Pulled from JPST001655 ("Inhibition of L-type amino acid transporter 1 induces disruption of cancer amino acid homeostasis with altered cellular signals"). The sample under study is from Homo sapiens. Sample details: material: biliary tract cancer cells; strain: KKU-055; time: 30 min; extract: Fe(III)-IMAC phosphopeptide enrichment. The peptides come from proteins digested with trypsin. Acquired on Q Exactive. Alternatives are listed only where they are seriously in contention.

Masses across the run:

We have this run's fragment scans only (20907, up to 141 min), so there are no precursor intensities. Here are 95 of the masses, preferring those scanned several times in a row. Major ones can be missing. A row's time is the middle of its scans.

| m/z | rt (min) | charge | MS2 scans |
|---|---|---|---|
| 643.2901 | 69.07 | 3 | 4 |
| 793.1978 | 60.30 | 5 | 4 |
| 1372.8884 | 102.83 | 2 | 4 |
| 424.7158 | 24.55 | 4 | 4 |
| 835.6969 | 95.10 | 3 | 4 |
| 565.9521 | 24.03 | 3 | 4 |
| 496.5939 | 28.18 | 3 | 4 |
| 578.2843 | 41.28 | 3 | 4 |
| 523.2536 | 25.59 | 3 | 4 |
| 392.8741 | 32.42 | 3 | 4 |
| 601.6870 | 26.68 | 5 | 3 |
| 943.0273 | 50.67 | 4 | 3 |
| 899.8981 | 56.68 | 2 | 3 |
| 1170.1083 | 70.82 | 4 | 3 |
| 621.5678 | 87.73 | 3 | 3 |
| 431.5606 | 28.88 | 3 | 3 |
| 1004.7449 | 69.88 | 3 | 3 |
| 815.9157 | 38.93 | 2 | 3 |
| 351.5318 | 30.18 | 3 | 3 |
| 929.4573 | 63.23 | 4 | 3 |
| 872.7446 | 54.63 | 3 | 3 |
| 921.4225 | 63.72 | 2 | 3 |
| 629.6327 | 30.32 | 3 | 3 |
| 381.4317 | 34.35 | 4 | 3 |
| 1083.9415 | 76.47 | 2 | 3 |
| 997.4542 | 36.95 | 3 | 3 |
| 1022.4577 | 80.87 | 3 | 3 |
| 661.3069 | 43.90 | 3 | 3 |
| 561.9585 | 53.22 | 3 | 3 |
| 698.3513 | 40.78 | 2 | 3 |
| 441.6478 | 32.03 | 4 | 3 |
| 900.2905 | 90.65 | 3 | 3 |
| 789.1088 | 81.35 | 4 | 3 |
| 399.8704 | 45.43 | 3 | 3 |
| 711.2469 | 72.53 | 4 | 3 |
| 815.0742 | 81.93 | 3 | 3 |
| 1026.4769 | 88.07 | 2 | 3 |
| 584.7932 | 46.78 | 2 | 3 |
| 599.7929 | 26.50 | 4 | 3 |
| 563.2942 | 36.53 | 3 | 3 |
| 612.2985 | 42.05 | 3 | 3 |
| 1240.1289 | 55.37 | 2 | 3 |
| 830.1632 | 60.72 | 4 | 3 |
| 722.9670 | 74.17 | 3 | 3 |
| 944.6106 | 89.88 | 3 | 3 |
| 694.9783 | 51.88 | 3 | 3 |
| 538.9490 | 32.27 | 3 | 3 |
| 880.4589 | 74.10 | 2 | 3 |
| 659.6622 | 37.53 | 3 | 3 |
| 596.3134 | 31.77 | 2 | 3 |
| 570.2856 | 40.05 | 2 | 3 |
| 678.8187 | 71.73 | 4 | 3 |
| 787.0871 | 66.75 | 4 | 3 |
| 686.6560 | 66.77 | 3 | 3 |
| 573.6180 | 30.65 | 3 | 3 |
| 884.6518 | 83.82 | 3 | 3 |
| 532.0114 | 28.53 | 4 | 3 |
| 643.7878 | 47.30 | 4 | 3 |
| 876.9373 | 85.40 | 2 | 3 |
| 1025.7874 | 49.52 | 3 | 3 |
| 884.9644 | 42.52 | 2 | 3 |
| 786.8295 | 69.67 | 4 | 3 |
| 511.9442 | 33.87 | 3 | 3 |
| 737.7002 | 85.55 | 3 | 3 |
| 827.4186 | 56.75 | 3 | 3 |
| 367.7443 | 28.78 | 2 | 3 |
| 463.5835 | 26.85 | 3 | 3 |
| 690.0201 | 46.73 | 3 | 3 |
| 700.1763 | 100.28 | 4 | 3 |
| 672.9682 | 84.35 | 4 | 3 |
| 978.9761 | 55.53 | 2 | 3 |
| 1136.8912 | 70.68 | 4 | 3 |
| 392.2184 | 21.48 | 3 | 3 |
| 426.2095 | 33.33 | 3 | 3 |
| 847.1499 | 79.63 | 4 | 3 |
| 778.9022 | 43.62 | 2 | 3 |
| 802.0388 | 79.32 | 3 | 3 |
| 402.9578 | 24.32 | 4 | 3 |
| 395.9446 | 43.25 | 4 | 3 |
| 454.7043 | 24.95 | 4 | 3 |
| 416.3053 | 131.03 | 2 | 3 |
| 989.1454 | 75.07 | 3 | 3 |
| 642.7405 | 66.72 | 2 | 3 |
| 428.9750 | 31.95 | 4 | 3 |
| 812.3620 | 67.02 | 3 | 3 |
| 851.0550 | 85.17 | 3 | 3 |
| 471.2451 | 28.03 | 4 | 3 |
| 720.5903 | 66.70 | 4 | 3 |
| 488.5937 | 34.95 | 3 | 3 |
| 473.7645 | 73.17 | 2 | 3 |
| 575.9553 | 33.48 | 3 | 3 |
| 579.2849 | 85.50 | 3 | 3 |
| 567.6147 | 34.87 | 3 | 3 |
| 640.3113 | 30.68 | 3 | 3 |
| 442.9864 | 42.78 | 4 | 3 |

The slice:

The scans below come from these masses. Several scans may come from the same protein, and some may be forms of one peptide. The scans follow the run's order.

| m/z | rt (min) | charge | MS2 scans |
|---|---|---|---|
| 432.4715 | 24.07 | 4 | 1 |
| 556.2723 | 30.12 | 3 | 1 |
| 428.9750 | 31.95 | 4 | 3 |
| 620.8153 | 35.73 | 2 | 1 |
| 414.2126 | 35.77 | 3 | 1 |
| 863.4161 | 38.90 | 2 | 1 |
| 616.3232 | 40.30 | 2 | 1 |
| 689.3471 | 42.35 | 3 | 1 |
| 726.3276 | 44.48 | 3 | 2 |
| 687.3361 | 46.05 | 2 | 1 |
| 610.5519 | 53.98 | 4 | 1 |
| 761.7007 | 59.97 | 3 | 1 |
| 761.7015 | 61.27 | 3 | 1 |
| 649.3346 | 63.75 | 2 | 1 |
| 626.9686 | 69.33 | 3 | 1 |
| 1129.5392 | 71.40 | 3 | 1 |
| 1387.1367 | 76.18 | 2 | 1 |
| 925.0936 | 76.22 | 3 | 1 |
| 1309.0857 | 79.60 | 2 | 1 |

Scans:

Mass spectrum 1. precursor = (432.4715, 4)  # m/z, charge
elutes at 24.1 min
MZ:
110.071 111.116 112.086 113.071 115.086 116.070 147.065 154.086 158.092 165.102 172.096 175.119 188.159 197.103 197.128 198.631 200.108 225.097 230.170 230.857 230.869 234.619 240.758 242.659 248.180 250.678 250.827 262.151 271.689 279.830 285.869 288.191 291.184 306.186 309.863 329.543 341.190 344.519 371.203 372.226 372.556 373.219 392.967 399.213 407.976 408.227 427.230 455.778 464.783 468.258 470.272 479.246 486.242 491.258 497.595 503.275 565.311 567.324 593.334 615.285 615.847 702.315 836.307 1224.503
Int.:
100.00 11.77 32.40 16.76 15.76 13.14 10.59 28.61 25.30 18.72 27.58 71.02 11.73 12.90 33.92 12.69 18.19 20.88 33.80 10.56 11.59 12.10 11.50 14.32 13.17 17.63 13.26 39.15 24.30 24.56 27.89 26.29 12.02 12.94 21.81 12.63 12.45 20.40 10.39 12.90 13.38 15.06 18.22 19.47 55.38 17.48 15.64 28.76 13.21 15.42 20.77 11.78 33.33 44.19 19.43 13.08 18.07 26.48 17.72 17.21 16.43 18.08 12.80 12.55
Peptide: [+229.1629]-K[+229.1629]S[+79.9663]RDSESHSR
How sure: 85%
Other contenders: [+229.1629]-K[+229.1629]SRDS[+79.9663]ESHSR [15%]
Marked peaks (top candidate):
m/z 110.07: imm H
m/z 112.09: imm R-17
m/z 158.09: y1-17
m/z 175.12: y1
m/z 200.11: y3^2+
m/z 230.17: cleaved tag
m/z 234.62: y4-18^2+
m/z 262.15: y2
m/z 399.21: y3
m/z 407.98: parent-98^4+
m/z 408.23: parent-98^4+ iso1
m/z 486.24: y4
m/z 615.29: y5
m/z 615.85: b7-98^2+
m/z 702.32: y6

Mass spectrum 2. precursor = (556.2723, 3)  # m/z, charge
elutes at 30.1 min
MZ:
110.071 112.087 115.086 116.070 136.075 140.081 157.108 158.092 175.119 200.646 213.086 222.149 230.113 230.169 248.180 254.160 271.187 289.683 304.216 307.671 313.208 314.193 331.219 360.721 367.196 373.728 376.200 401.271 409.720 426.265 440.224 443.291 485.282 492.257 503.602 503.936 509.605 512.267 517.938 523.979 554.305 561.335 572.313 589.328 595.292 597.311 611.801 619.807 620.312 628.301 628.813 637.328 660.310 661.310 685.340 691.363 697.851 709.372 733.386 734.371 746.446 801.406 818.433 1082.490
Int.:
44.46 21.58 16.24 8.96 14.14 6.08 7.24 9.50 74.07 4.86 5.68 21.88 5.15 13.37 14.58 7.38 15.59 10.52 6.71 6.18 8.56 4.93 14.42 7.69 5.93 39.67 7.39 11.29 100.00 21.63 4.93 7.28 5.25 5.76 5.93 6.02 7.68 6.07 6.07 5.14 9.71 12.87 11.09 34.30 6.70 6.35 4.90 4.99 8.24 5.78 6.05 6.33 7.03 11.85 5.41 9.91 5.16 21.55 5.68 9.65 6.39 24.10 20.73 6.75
Peptide: [+229.1629]-GRYPDHS[+79.9663]VDRR
How sure: 99%
Marked peaks:
m/z 110.07: imm H
m/z 112.09: imm R-17
m/z 136.08: imm Y
m/z 157.11: y1-18
m/z 158.09: y1-17
m/z 175.12: y1
m/z 213.09: internal PD
m/z 222.15: b2^2+
m/z 230.17: cleaved tag
m/z 307.67: y5-98^2+
m/z 313.21: y2-18
m/z 314.19: y2-17
m/z 331.22: y2
m/z 376.20: y6-98^2+
m/z 409.72: b5^2+
m/z 426.27: b2-17
m/z 443.29: b2
m/z 589.33: b3-17
m/z 619.81: b9-98^2+
m/z 697.85: b10-98^2+
m/z 801.41: b5-17
m/z 818.43: b5

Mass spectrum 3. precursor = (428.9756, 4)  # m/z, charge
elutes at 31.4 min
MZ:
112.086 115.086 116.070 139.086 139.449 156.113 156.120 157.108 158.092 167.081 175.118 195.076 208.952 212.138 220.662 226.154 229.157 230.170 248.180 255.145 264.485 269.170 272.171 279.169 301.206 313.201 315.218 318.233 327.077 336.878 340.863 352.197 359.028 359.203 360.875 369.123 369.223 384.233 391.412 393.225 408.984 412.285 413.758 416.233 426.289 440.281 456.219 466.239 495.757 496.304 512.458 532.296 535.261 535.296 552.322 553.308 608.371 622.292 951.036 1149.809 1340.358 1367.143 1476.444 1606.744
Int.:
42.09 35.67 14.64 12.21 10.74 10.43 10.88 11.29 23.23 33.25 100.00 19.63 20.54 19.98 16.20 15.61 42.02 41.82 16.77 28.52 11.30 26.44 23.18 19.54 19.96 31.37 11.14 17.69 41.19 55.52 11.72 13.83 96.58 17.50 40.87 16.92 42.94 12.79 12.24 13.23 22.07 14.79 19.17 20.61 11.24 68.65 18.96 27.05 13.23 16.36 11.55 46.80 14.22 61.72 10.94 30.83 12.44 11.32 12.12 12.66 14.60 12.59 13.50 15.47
Peptide: [+229.1629]-ARPAPSRDPS[+79.9663]PPR
How sure: 65%
Other contenders: [+229.1629]-ARPAPS[+79.9663]RDPSPPR [35%]
Marked peaks (top candidate):
m/z 112.09: imm R-17
m/z 157.11: y1-18
m/z 158.09: y1-17
m/z 175.12: y1
m/z 229.16: b2^2+
m/z 230.17: cleaved tag
m/z 255.15: y2-17
m/z 269.17: b3-17^2+
m/z 272.17: y2
m/z 301.21: b1
m/z 313.20: b4^2+
m/z 352.20: y3-17
m/z 360.88: b8^3+
m/z 369.22: y3
m/z 393.23: b9^3+
m/z 440.28: b2-17
m/z 456.22: internal PSRD
m/z 495.76: y9-98^2+
m/z 532.30: b8-17^2+
m/z 535.30: y5-98
m/z 608.37: b4-17

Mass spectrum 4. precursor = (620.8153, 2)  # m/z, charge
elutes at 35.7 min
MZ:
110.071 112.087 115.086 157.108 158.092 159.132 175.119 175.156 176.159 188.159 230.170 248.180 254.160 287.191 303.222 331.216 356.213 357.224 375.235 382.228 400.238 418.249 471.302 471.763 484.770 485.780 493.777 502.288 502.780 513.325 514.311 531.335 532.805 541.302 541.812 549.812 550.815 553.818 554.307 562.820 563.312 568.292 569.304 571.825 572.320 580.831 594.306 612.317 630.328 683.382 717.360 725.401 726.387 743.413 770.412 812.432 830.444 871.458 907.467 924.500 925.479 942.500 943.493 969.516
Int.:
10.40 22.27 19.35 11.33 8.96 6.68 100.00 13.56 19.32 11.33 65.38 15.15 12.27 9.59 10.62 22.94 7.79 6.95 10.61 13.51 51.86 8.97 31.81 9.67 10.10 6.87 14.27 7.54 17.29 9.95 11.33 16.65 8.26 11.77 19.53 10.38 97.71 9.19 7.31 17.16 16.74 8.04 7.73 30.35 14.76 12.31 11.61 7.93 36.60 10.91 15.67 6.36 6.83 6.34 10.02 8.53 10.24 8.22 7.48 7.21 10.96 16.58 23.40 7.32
Peptide: [+229.1629]-TS[+79.9663]PDSLRR
How sure: 75%
Other contenders: [+229.1629]-T[+79.9663]SPDSLRR [15%]; [+229.1629]-TSPDS[+79.9663]LRR [5%]
Marked peaks (top candidate):
m/z 112.09: imm R-17
m/z 157.11: y1-18
m/z 158.09: y1-17
m/z 175.12: y1
m/z 230.17: cleaved tag
m/z 303.22: a1
m/z 331.22: b1
m/z 357.22: internal SLR
m/z 400.24: b2-98
m/z 484.77: b7-98^2+
m/z 513.33: y4-18
m/z 514.31: y4-17
m/z 531.34: y4
m/z 569.30: internal PDSLR
m/z 571.83: parent-98^2+
m/z 612.32: b4-98
m/z 725.40: y6-18
m/z 726.39: y6-17
m/z 743.41: y6
m/z 812.43: b6-98

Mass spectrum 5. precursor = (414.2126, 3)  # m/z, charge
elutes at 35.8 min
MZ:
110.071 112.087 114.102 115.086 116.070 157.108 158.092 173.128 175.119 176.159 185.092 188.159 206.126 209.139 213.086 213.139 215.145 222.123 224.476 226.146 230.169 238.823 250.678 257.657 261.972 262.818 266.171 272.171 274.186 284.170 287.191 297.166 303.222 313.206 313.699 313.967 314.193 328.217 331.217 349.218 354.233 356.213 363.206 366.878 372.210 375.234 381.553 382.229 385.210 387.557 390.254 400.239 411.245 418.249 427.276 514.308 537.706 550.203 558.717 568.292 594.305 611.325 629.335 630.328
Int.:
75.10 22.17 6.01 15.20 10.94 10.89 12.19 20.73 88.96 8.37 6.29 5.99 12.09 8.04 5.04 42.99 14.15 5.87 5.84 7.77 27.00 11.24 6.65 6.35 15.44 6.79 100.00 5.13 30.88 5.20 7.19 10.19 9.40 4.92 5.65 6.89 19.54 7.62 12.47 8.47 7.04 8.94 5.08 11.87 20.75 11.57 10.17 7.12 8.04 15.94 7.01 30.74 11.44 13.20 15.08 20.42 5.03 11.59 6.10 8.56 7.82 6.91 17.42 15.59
Peptide: [+229.1629]-TS[+79.9663]PDSLRR
How sure: 50%
Other contenders: [+229.1629]-T[+79.9663]SPDSLRR [50%]
Marked peaks (top candidate):
m/z 112.09: imm R-17
m/z 157.11: y1-18
m/z 158.09: y1-17
m/z 175.12: y1
m/z 230.17: cleaved tag
m/z 257.66: y4-17^2+
m/z 266.17: y4^2+
m/z 303.22: a1
m/z 314.19: y2-17
m/z 331.22: b1
m/z 363.21: y6-18^2+
m/z 372.21: y6^2+
m/z 381.55: parent-98^3+
m/z 400.24: b2-98
m/z 427.28: y3-17
m/z 514.31: y4-17
m/z 629.34: y5-17

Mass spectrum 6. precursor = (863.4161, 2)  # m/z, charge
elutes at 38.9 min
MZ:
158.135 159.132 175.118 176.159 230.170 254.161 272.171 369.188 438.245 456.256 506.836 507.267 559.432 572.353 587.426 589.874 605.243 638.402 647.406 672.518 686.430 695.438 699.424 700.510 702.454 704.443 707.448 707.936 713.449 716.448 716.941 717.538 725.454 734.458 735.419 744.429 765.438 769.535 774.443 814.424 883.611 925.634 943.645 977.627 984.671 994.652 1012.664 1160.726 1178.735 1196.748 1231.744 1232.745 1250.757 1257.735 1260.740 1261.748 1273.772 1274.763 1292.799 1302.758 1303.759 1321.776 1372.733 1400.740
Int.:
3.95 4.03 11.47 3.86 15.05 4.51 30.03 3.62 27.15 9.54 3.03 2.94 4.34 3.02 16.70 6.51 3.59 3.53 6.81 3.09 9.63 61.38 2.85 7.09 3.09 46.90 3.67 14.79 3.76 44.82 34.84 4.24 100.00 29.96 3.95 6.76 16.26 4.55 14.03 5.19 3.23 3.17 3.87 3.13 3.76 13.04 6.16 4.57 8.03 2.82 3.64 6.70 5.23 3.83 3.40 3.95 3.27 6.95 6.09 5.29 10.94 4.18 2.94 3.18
Peptide: unidentified

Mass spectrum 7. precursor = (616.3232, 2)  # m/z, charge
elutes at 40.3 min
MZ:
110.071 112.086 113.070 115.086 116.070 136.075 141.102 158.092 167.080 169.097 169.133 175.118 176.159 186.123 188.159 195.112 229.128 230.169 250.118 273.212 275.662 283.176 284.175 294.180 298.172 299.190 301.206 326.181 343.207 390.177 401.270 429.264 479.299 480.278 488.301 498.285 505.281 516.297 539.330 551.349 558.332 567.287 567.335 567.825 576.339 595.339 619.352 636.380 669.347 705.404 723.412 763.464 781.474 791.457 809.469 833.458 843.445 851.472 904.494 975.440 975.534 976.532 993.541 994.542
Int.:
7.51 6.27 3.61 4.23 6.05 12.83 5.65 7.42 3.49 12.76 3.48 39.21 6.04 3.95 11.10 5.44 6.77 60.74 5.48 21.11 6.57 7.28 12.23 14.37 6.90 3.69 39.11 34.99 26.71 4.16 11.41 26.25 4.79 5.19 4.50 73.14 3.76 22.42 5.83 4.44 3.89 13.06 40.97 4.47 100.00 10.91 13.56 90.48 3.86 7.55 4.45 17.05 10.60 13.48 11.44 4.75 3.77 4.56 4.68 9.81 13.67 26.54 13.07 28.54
Peptide: [+229.1629]-AQS[+79.9663]PPVPAR
How sure: 99%
Marked peaks:
m/z 112.09: imm R-17
m/z 141.10: internal PA-28
m/z 158.09: y1-17
m/z 169.10: internal PA
m/z 175.12: y1
m/z 195.11: internal PP
m/z 229.13: y2-17
m/z 230.17: cleaved tag
m/z 273.21: a1
m/z 294.18: internal PPV
m/z 301.21: b1
m/z 326.18: y3-17
m/z 343.21: y3
m/z 401.27: a2
m/z 429.26: b2
m/z 498.29: b3-98
m/z 539.33: y5
m/z 567.34: parent-98^2+
m/z 595.34: b4-98
m/z 619.35: y6-17
m/z 636.38: y6
m/z 705.40: y7-98
m/z 791.46: b6-98
m/z 833.46: y8-98

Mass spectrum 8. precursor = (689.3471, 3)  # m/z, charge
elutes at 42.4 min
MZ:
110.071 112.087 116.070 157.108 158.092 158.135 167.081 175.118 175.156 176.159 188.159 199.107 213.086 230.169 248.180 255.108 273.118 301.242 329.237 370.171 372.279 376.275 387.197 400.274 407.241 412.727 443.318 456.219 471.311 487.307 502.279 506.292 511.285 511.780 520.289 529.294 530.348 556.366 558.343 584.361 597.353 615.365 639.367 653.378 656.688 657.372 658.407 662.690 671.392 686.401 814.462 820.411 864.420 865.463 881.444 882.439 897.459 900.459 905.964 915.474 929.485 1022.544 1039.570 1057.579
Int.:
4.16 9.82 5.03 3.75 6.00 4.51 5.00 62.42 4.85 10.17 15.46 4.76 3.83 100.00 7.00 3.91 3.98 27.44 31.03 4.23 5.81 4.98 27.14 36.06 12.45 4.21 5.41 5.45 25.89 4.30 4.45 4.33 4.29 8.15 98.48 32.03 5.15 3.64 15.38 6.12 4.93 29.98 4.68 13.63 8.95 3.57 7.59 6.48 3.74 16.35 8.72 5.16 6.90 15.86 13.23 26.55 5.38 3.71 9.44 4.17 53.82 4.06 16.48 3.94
Peptide: [+229.1629]-VAASGAQDPEK[+229.1629]S[+79.9663]PDR
How sure: 99%
Marked peaks:
m/z 112.09: imm R-17
m/z 157.11: y1-18
m/z 158.09: y1-17
m/z 175.12: y1
m/z 213.09: internal DP
m/z 230.17: cleaved tag
m/z 273.12: y2-17
m/z 301.24: a1
m/z 329.24: b1
m/z 370.17: y3-17
m/z 372.28: a2
m/z 387.20: y3
m/z 400.27: b2
m/z 407.24: y5-98^2+
m/z 443.32: a3
m/z 456.22: y4-98
m/z 471.31: b3
m/z 487.31: internal EK[+229.1629]
m/z 520.29: y7-98^2+
m/z 530.35: a4
m/z 558.34: b4
m/z 584.36: internal PEK[+229.1629]
m/z 597.35: b5-18
m/z 615.37: b5
m/z 656.69: parent-98^3+
m/z 658.41: a6
m/z 686.40: b6
m/z 814.46: b7
m/z 820.41: y14-98^2+
m/z 929.49: b8
m/z 1039.57: y7-98

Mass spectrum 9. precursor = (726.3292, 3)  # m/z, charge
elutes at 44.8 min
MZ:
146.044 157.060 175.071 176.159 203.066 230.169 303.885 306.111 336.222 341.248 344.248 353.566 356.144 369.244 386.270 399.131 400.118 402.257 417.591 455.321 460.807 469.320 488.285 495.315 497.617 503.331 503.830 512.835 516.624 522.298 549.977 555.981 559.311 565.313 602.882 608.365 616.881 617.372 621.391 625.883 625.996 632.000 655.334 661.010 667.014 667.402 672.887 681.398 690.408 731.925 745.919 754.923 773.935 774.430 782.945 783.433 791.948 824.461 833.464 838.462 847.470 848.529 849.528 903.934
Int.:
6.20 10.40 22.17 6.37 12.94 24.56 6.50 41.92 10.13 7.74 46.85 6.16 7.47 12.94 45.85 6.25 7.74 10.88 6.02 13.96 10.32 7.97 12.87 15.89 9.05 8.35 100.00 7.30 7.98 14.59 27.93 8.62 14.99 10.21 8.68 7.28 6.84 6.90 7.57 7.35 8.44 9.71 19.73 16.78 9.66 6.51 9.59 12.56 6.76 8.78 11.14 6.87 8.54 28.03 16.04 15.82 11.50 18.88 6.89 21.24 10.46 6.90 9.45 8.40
Peptide: [+229.1629]-RPPK[+229.1629]S[+79.9663]PEEEGQMS[+79.9663]S
How sure: 90%
Other contenders: [+229.1629]-RPPK[+229.1629]S[+79.9663]PEEEGQMSS[+79.9663] [10%]
Marked peaks (top candidate):
m/z 175.07: y2-98
m/z 230.17: cleaved tag
m/z 306.11: y3-98
m/z 356.14: internal PEE
m/z 386.27: b1
m/z 455.32: a2
m/z 460.81: b4-17^2+
m/z 469.32: b4^2+
m/z 503.83: b5-98^2+
m/z 616.88: b7-98^2+
m/z 681.40: b8-98^2+
m/z 745.92: b9-98^2+
m/z 774.43: b10-98^2+
m/z 838.46: b11-98^2+

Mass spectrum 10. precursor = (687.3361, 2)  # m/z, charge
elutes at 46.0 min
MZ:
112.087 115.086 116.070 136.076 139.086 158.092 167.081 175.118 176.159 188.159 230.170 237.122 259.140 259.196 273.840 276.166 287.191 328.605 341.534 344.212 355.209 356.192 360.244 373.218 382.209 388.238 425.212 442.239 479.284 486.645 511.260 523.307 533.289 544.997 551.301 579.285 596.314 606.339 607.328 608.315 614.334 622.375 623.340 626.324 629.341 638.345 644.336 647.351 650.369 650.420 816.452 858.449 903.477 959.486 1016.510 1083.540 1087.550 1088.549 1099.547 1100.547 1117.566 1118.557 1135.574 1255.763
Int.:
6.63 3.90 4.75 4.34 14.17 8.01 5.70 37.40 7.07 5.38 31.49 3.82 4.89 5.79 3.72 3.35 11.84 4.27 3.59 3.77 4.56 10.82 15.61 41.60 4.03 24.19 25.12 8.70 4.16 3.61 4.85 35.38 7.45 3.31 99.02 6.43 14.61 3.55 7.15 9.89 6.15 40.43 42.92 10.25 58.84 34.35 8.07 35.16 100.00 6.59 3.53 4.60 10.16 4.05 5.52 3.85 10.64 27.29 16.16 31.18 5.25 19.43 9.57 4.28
Peptide: [+229.1629]-GTYVPSS[+79.9663]PTR
How sure: 90%
Other contenders: [+229.1629]-GTYVPS[+79.9663]SPTR [5%]
Marked peaks (top candidate):
m/z 112.09: imm R-17
m/z 136.08: imm Y
m/z 158.09: y1-17
m/z 175.12: y1
m/z 230.17: cleaved tag
m/z 259.14: y2-17
m/z 259.20: a1
m/z 276.17: y2
m/z 287.19: b1
m/z 355.21: y3-18
m/z 356.19: y3-17
m/z 360.24: a2
m/z 373.22: y3
m/z 388.24: b2
m/z 442.24: y4-98
m/z 523.31: a3
m/z 533.29: b3-18
m/z 551.30: b3
m/z 622.38: a4
m/z 626.32: y6-98
m/z 638.35: parent-98^2+
m/z 650.37: b4
m/z 903.48: b7-98

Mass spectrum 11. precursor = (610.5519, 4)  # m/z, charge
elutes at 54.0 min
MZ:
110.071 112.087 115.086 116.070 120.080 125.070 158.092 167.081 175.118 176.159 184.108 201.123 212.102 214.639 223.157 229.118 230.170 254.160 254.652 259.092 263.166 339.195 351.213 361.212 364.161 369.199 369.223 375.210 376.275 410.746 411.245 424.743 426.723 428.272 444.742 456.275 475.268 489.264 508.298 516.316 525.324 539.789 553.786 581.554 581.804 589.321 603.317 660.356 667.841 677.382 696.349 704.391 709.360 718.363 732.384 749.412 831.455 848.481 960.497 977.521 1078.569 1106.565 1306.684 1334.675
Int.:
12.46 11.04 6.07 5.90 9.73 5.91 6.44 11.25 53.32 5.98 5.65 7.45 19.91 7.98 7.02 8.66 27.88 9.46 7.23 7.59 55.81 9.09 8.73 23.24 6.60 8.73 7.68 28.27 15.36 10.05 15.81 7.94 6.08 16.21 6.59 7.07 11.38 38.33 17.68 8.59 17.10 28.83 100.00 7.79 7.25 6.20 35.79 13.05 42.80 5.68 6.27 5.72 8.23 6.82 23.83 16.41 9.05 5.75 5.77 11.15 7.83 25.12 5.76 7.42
Peptide: [+229.1629]-RSFEVEEVETPNST[+79.9663]PPRR
How sure: 85%
Other contenders: [+229.1629]-RSFEVEEVETPNS[+79.9663]TPPRR [10%]
Marked peaks (top candidate):
m/z 112.09: imm R-17
m/z 120.08: imm F
m/z 158.09: y1-17
m/z 175.12: y1
m/z 184.11: internal PN-28
m/z 201.12: internal EV-28
m/z 212.10: internal PN
m/z 214.64: y3^2+
m/z 229.12: internal EV
m/z 230.17: cleaved tag
m/z 254.16: internal PR
m/z 254.65: y4-17^2+
m/z 259.09: internal EE
m/z 263.17: y4^2+
m/z 351.21: internal PPR
m/z 375.21: b4^2+
m/z 411.25: y3-17
m/z 424.74: b5^2+
m/z 428.27: y3
m/z 456.28: b2-17
m/z 489.26: b6^2+
m/z 508.30: y4-17
m/z 525.32: y4
m/z 553.79: b7^2+
m/z 603.32: b8^2+
m/z 667.84: b9^2+
m/z 709.36: b10-18^2+
m/z 718.36: b10^2+
m/z 732.38: b4-17
m/z 749.41: b4
m/z 831.46: b5-17
m/z 848.48: b5
m/z 960.50: b6-17
m/z 977.52: b6
m/z 1078.57: a7
m/z 1106.57: b7
m/z 1306.68: a9
m/z 1334.68: b9

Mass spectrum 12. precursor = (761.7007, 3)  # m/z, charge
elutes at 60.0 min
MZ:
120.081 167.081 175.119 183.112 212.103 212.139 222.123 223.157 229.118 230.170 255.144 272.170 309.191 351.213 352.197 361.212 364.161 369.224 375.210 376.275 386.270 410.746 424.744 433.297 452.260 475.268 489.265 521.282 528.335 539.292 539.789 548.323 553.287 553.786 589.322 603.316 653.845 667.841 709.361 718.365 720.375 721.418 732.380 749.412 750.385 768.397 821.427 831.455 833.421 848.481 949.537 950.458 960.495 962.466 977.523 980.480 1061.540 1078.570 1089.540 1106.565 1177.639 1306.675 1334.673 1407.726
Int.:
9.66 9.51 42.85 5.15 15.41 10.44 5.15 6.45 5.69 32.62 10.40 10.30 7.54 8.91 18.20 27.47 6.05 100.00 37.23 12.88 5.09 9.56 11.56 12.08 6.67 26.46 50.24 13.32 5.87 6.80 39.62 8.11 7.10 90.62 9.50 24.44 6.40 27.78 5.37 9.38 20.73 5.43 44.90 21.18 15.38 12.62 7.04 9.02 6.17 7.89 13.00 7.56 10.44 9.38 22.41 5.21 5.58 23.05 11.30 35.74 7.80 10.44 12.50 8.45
Compared with scan 11, the neutral mass is about 156.10 Da lighter. The peaks in common include scan 11's b6^2+, b7, b7^2+, b8^2+, b9, b9^2+, b10^2+ and y1. Shifted by that mass: that scan's y3 to 272.17 (y2 here), y4 to 369.22 (y3 here).
Peptide: [+229.1629]-RSFEVEEVETPNST[+79.9663]PPR
How sure: 80%
Other contenders: [+229.1629]-RSFEVEEVET[+79.9663]PNSTPPR [15%]
Marked peaks (top candidate):
m/z 120.08: imm F
m/z 175.12: y1
m/z 212.10: internal PN
m/z 229.12: internal EV
m/z 230.17: cleaved tag
m/z 255.14: y2-17
m/z 272.17: y2
m/z 351.21: y3-18
m/z 352.20: y3-17
m/z 369.22: y3
m/z 375.21: b4^2+
m/z 386.27: b1
m/z 424.74: b5^2+
m/z 452.26: y4-98
m/z 489.27: b6^2+
m/z 539.29: y5-98
m/z 553.79: b7^2+
m/z 603.32: b8^2+
m/z 667.84: b9^2+
m/z 709.36: b10-18^2+
m/z 718.37: b10^2+
m/z 721.42: a4
m/z 732.38: b4-17
m/z 749.41: b4
m/z 750.39: y7-98
m/z 831.46: b5-17
m/z 848.48: b5
m/z 960.50: b6-17
m/z 977.52: b6
m/z 980.48: y9-98
m/z 1078.57: a7
m/z 1089.54: b7-17
m/z 1106.57: b7
m/z 1306.68: a9
m/z 1334.67: b9

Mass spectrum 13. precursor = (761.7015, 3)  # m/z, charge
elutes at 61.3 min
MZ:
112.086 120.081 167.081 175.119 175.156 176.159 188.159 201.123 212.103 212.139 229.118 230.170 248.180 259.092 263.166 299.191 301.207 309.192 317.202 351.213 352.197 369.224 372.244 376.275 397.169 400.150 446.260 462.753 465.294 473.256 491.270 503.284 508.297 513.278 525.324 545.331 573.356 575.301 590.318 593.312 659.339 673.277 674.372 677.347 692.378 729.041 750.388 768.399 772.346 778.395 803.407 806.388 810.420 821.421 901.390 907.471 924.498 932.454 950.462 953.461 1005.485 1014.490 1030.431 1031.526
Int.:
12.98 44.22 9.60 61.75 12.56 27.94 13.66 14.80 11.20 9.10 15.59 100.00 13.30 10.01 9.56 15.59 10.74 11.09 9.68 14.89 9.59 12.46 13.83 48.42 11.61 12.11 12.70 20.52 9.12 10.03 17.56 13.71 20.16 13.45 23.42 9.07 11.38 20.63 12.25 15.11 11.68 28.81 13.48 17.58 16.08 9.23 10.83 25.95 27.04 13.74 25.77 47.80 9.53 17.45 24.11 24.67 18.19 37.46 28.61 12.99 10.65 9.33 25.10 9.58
Relative to scan 11, the neutral mass is about 156.10 Da lighter. The peaks in common include scan 11's y1, y4 and y4^2+.
Peptide: [+229.1629]-S[+79.9663]FEVEEVETPNSTPPRR
How sure: 99%
Marked peaks:
m/z 112.09: imm R-17
m/z 120.08: imm F
m/z 175.12: y1
m/z 201.12: internal EV-28
m/z 212.10: internal PN
m/z 229.12: internal EV
m/z 230.17: cleaved tag
m/z 259.09: internal EE
m/z 263.17: y4^2+
m/z 351.21: internal PPR
m/z 397.17: b1
m/z 446.26: b2-98
m/z 462.75: y8^2+
m/z 508.30: y4-17
m/z 513.28: y9^2+
m/z 525.32: y4
m/z 575.30: b3-98
m/z 673.28: b3
m/z 674.37: b4-98
m/z 729.04: parent-98^3+
m/z 772.35: b4
m/z 803.41: b5-98
m/z 810.42: y7-17
m/z 901.39: b5
m/z 907.47: y8-17
m/z 924.50: y8
m/z 932.45: b6-98
m/z 1030.43: b6
m/z 1031.53: b7-98

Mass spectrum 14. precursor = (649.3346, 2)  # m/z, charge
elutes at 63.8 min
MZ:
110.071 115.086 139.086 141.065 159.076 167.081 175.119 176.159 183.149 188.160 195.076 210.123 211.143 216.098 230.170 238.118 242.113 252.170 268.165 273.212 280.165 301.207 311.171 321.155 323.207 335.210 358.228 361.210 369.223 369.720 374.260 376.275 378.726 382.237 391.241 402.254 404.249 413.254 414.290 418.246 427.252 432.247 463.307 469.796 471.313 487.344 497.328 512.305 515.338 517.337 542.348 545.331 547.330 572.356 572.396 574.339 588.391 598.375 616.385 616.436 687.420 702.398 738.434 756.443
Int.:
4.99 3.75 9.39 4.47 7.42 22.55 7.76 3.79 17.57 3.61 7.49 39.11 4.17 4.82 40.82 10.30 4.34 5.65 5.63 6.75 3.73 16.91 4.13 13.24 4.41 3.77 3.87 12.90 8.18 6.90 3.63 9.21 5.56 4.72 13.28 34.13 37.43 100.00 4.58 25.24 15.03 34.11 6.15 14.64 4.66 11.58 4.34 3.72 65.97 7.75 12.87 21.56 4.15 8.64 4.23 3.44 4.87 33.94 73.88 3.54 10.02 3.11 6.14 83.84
Peptide: [+229.1629]-ATLTAS[+79.9663]PLGAS
How sure: 99%
Marked peaks:
m/z 159.08: y2-18
m/z 216.10: y3-18
m/z 230.17: cleaved tag
m/z 268.17: internal PLG
m/z 273.21: a1
m/z 301.21: b1
m/z 374.26: a2
m/z 402.25: b2
m/z 487.34: a3
m/z 497.33: b3-18
m/z 515.34: b3
m/z 588.39: a4
m/z 598.38: b4-18
m/z 616.39: b4
m/z 687.42: b5
m/z 756.44: b6-98

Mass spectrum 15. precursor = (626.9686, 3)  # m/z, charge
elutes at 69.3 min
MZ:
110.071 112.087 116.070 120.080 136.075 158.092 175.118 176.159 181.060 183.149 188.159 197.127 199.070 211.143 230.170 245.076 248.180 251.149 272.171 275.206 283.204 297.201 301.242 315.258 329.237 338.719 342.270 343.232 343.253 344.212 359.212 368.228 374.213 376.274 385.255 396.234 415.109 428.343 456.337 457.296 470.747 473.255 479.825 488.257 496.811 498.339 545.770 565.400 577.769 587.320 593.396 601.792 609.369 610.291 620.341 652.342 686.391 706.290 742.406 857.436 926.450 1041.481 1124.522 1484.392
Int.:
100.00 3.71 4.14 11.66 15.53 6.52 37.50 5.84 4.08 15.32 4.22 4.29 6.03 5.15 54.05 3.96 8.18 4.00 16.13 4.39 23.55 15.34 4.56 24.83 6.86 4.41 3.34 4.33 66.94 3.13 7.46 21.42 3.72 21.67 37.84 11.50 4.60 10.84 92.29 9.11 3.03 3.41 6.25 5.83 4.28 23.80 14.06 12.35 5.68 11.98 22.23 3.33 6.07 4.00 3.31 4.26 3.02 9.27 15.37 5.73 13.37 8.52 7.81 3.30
Peptide: [+229.1629]-LLHM[+15.9949]DS[+79.9663]DDEIPIR
How sure: 99%
Marked peaks:
m/z 110.07: imm H
m/z 112.09: imm R-17
m/z 158.09: y1-17
m/z 175.12: y1
m/z 183.15: internal IP-28
m/z 211.14: internal IP
m/z 230.17: cleaved tag
m/z 245.08: internal DE
m/z 251.15: internal LH
m/z 297.20: b3^2+
m/z 315.26: a1
m/z 343.25: b1
m/z 368.23: y3-17
m/z 385.26: y3
m/z 428.34: a2
m/z 456.34: b2
m/z 498.34: y4
m/z 565.40: a3
m/z 577.77: b8-98^2+
m/z 593.40: b3
m/z 609.37: y5-18
m/z 742.41: y6
m/z 857.44: y7
m/z 926.45: y8-98
m/z 1041.48: y9-98

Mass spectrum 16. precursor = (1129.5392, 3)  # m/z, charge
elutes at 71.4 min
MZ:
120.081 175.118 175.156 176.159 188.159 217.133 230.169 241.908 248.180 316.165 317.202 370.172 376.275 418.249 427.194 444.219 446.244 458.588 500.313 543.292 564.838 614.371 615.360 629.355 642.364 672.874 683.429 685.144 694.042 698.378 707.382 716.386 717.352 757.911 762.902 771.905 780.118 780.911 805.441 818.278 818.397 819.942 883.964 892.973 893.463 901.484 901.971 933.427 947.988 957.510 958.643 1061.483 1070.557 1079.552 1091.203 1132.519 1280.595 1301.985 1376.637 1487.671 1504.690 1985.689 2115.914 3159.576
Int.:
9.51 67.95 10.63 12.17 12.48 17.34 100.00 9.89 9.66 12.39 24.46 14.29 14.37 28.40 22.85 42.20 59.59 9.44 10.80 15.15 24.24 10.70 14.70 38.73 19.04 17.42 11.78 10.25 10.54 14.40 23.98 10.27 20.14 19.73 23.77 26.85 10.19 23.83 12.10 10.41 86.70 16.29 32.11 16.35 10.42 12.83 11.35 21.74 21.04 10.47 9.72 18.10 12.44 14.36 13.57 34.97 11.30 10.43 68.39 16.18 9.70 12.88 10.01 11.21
Peptide: [+229.1629]-SEPVK[+229.1629]EESS[+79.9663]ELEQPFAQDTSSVGPDR
How sure: 95%
Other contenders: [+229.1629]-SEPVK[+229.1629]EES[+79.9663]SELEQPFAQDTSSVGPDR [5%]
Marked peaks (top candidate):
m/z 120.08: imm F
m/z 175.12: y1
m/z 230.17: cleaved tag
m/z 316.17: internal PFA
m/z 317.20: b1
m/z 370.17: y3-17
m/z 418.25: a2
m/z 427.19: y4-17
m/z 444.22: y4
m/z 446.24: b2
m/z 500.31: b5^2+
m/z 543.29: b3
m/z 564.84: b6^2+
m/z 614.37: a4
m/z 629.36: b7^2+
m/z 642.36: b4
m/z 672.87: b8^2+
m/z 683.43: internal EPVK[+229.1629]
m/z 707.38: b9-98^2+
m/z 717.35: y7
m/z 771.91: b10-98^2+
m/z 818.40: y8
m/z 892.97: b12-98^2+
m/z 933.43: y9
m/z 1061.48: y10
m/z 1132.52: y11
m/z 1376.64: y13
m/z 1487.67: y14-17
m/z 1504.69: y14

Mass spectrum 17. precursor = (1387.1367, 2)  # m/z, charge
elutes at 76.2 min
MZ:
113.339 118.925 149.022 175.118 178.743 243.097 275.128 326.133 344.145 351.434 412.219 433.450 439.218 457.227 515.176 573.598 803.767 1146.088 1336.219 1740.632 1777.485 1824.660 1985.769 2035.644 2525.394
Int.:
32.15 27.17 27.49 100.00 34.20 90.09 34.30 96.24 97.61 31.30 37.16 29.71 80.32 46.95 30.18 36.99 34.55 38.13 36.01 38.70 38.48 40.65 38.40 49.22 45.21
Peptide: [+42.0106]-AETLSGLGDSGAAGAAALSSASS[+79.9663]ETGTRR
How sure: 10%
Other contenders: [+42.0106]-AETLSGLGDSGAAGAAALSSASSET[+79.9663]GTRR [10%]; [+42.0106]-AETLSGLGDSGAAGAAALSSAS[+79.9663]SETGTRR [10%]; [+42.0106]-AETLSGLGDSGAAGAAALSS[+79.9663]ASSETGTRR [5%]
Marked peaks (top candidate):
m/z 175.12: y1
m/z 243.10: b2
m/z 326.13: b3-18
m/z 344.15: b3
m/z 439.22: b4-18
m/z 457.23: b4

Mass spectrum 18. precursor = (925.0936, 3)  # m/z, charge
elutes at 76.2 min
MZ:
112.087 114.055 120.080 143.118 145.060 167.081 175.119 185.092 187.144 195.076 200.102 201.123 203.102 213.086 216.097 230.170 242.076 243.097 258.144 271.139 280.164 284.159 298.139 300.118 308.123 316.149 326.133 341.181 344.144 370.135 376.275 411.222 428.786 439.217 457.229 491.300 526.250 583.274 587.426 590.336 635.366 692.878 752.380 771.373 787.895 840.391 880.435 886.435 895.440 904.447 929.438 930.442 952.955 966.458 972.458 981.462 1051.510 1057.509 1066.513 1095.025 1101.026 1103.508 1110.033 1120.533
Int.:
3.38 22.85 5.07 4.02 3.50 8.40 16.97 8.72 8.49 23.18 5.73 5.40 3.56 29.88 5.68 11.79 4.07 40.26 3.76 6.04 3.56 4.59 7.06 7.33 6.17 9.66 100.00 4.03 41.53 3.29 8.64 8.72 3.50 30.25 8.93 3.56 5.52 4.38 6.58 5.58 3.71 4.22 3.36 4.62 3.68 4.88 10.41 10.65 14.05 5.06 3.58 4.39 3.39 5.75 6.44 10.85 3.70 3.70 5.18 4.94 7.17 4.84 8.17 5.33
Peptide: [+42.0106]-AETLSGLGDSGAAGAAALS[+79.9663]SASSETGTRR
How sure: 25%
Other contenders: [+42.0106]-AETLSGLGDSGAAGAAALSSAS[+79.9663]SETGTRR [25%]; [+42.0106]-AETLSGLGDSGAAGAAALSSASS[+79.9663]ETGTRR [20%]; [+42.0106]-AETLSGLGDSGAAGAAALSS[+79.9663]ASSETGTRR [20%]
Marked peaks (top candidate):
m/z 112.09: imm R-17
m/z 114.06: b1
m/z 145.06: internal SG
m/z 175.12: y1
m/z 200.10: internal GAA
m/z 201.12: internal LS
m/z 216.10: internal SGA
m/z 243.10: b2
m/z 258.14: internal LSG
m/z 271.14: internal AAGA
m/z 316.15: a3
m/z 326.13: b3-18
m/z 344.14: b3
m/z 439.22: b4-18
m/z 457.23: b4
m/z 583.27: b6-18
m/z 590.34: y5
m/z 752.38: y16-98^2+
m/z 787.90: y17-98^2+
m/z 895.44: y20-98^2+
m/z 952.96: y21-98^2+
m/z 981.46: y22-98^2+
m/z 1051.51: y10
m/z 1066.51: y24-98^2+
m/z 1110.03: y25-98^2+
m/z 1120.53: y11-98

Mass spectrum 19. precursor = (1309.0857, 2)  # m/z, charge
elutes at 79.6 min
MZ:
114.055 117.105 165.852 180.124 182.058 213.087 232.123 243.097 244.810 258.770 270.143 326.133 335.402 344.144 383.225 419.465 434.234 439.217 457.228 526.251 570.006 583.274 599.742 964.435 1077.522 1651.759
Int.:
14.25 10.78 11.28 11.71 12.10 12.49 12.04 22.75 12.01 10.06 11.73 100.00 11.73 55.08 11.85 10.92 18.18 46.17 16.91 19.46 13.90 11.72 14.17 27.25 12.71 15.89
Peptide: [+42.0106]-AETLSGLGDSGAAGAAALSSAS[+79.9663]SETGTR
How sure: 30%
Other contenders: [+42.0106]-AETLSGLGDSGAAGAAALSS[+79.9663]ASSETGTR [25%]; [+42.0106]-AETLSGLGDSGAAGAAALSSASS[+79.9663]ETGTR [20%]; [+42.0106]-AETLSGLGDSGAAGAAALS[+79.9663]SASSETGTR [15%]
Marked peaks (top candidate):
m/z 114.06: b1
m/z 243.10: b2
m/z 326.13: b3-18
m/z 344.14: b3
m/z 434.23: y4
m/z 439.22: b4-18
m/z 457.23: b4
m/z 526.25: b5-18
m/z 583.27: b6-18
m/z 964.44: y10-98
m/z 1077.52: y11-98

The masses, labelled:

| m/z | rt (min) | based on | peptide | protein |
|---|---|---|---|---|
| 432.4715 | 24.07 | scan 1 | [+229.1629]-K[+229.1629]S[+79.9663]RDSESHSR (site uncertain) | SAFB |
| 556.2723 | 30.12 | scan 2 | [+229.1629]-GRYPDHS[+79.9663]VDRR | SAFB |
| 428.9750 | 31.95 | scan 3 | [+229.1629]-ARPAPSRDPS[+79.9663]PPR (site uncertain) | NOM1 |
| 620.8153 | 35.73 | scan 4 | [+229.1629]-TS[+79.9663]PDSLRR (site uncertain) | SRSF8 |
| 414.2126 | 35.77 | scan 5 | [+229.1629]-TS[+79.9663]PDSLRR (site uncertain) | SRSF8 |
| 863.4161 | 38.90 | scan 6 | unknown | - |
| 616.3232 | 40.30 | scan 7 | [+229.1629]-AQS[+79.9663]PPVPAR | CSPP1 |
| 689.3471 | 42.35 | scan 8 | [+229.1629]-VAASGAQDPEK[+229.1629]S[+79.9663]PDR | CSPP1 |
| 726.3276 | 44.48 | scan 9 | [+229.1629]-RPPK[+229.1629]S[+79.9663]PEEEGQMS[+79.9663]S (site uncertain) | SRSF8 |
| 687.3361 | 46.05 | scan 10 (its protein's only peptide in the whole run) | [+229.1629]-GTYVPSS[+79.9663]PTR (site uncertain) | WIPI2 (rests on one peptide) |
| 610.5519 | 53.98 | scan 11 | [+229.1629]-RSFEVEEVETPNST[+79.9663]PPRR (site uncertain) | SEPTIN9 |
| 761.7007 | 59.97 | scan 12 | [+229.1629]-RSFEVEEVETPNST[+79.9663]PPR (site uncertain) | SEPTIN9 |
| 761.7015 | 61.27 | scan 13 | [+229.1629]-S[+79.9663]FEVEEVETPNSTPPRR | SEPTIN9 |
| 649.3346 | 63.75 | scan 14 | [+229.1629]-ATLTAS[+79.9663]PLGAS | CHAF1A |
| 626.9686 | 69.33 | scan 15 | [+229.1629]-LLHM[+15.9949]DS[+79.9663]DDEIPIR | CSPP1 |
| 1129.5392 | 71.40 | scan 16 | [+229.1629]-SEPVK[+229.1629]EESS[+79.9663]ELEQPFAQDTSSVGPDR (site uncertain) | SAFB (or a close relative) |
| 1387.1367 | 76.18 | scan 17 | [+42.0106]-AETLSGLGDSGAAGAAALSSASS[+79.9663]ETGTRR (only a guess) | SAFB, if the peptide is right |
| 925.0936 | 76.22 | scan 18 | [+42.0106]-AETLSGLGDSGAAGAAALS[+79.9663]SASSETGTRR (site uncertain) | SAFB |
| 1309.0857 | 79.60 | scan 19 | [+42.0106]-AETLSGLGDSGAAGAAALSSAS[+79.9663]SETGTR (site uncertain) | SAFB |

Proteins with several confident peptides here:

- Scans 1, 2, 16, 18 and 19: 5 peptides of Scaffold attachment factor B1 (SAFB, Q15424). These scans cover residues 2-30, 227-252, 613-622 and 755-765 of its 915 residues. 1 of the peptides could also come from a close relative. Scan 17 may belong here too.
- Scans 4, 5 and 9: 2 peptides of Serine/arginine-rich splicing factor 8 (SRSF8, Q9BRL6). These scans cover residues 25-32 and 269-282 of its 282 residues.
- Scans 7, 8 and 15: 3 peptides of Centrosome and spindle pole-associated protein 1 (CSPP1, Q1MSJ5). These scans cover residues 448-462, 918-926 and 961-973 of its 1256 residues.
- Scans 11, 12 and 13: 3 peptides of Septin-9 (SEPTIN9, Q9UHD8). These scans cover residues 29-46 of its 586 residues.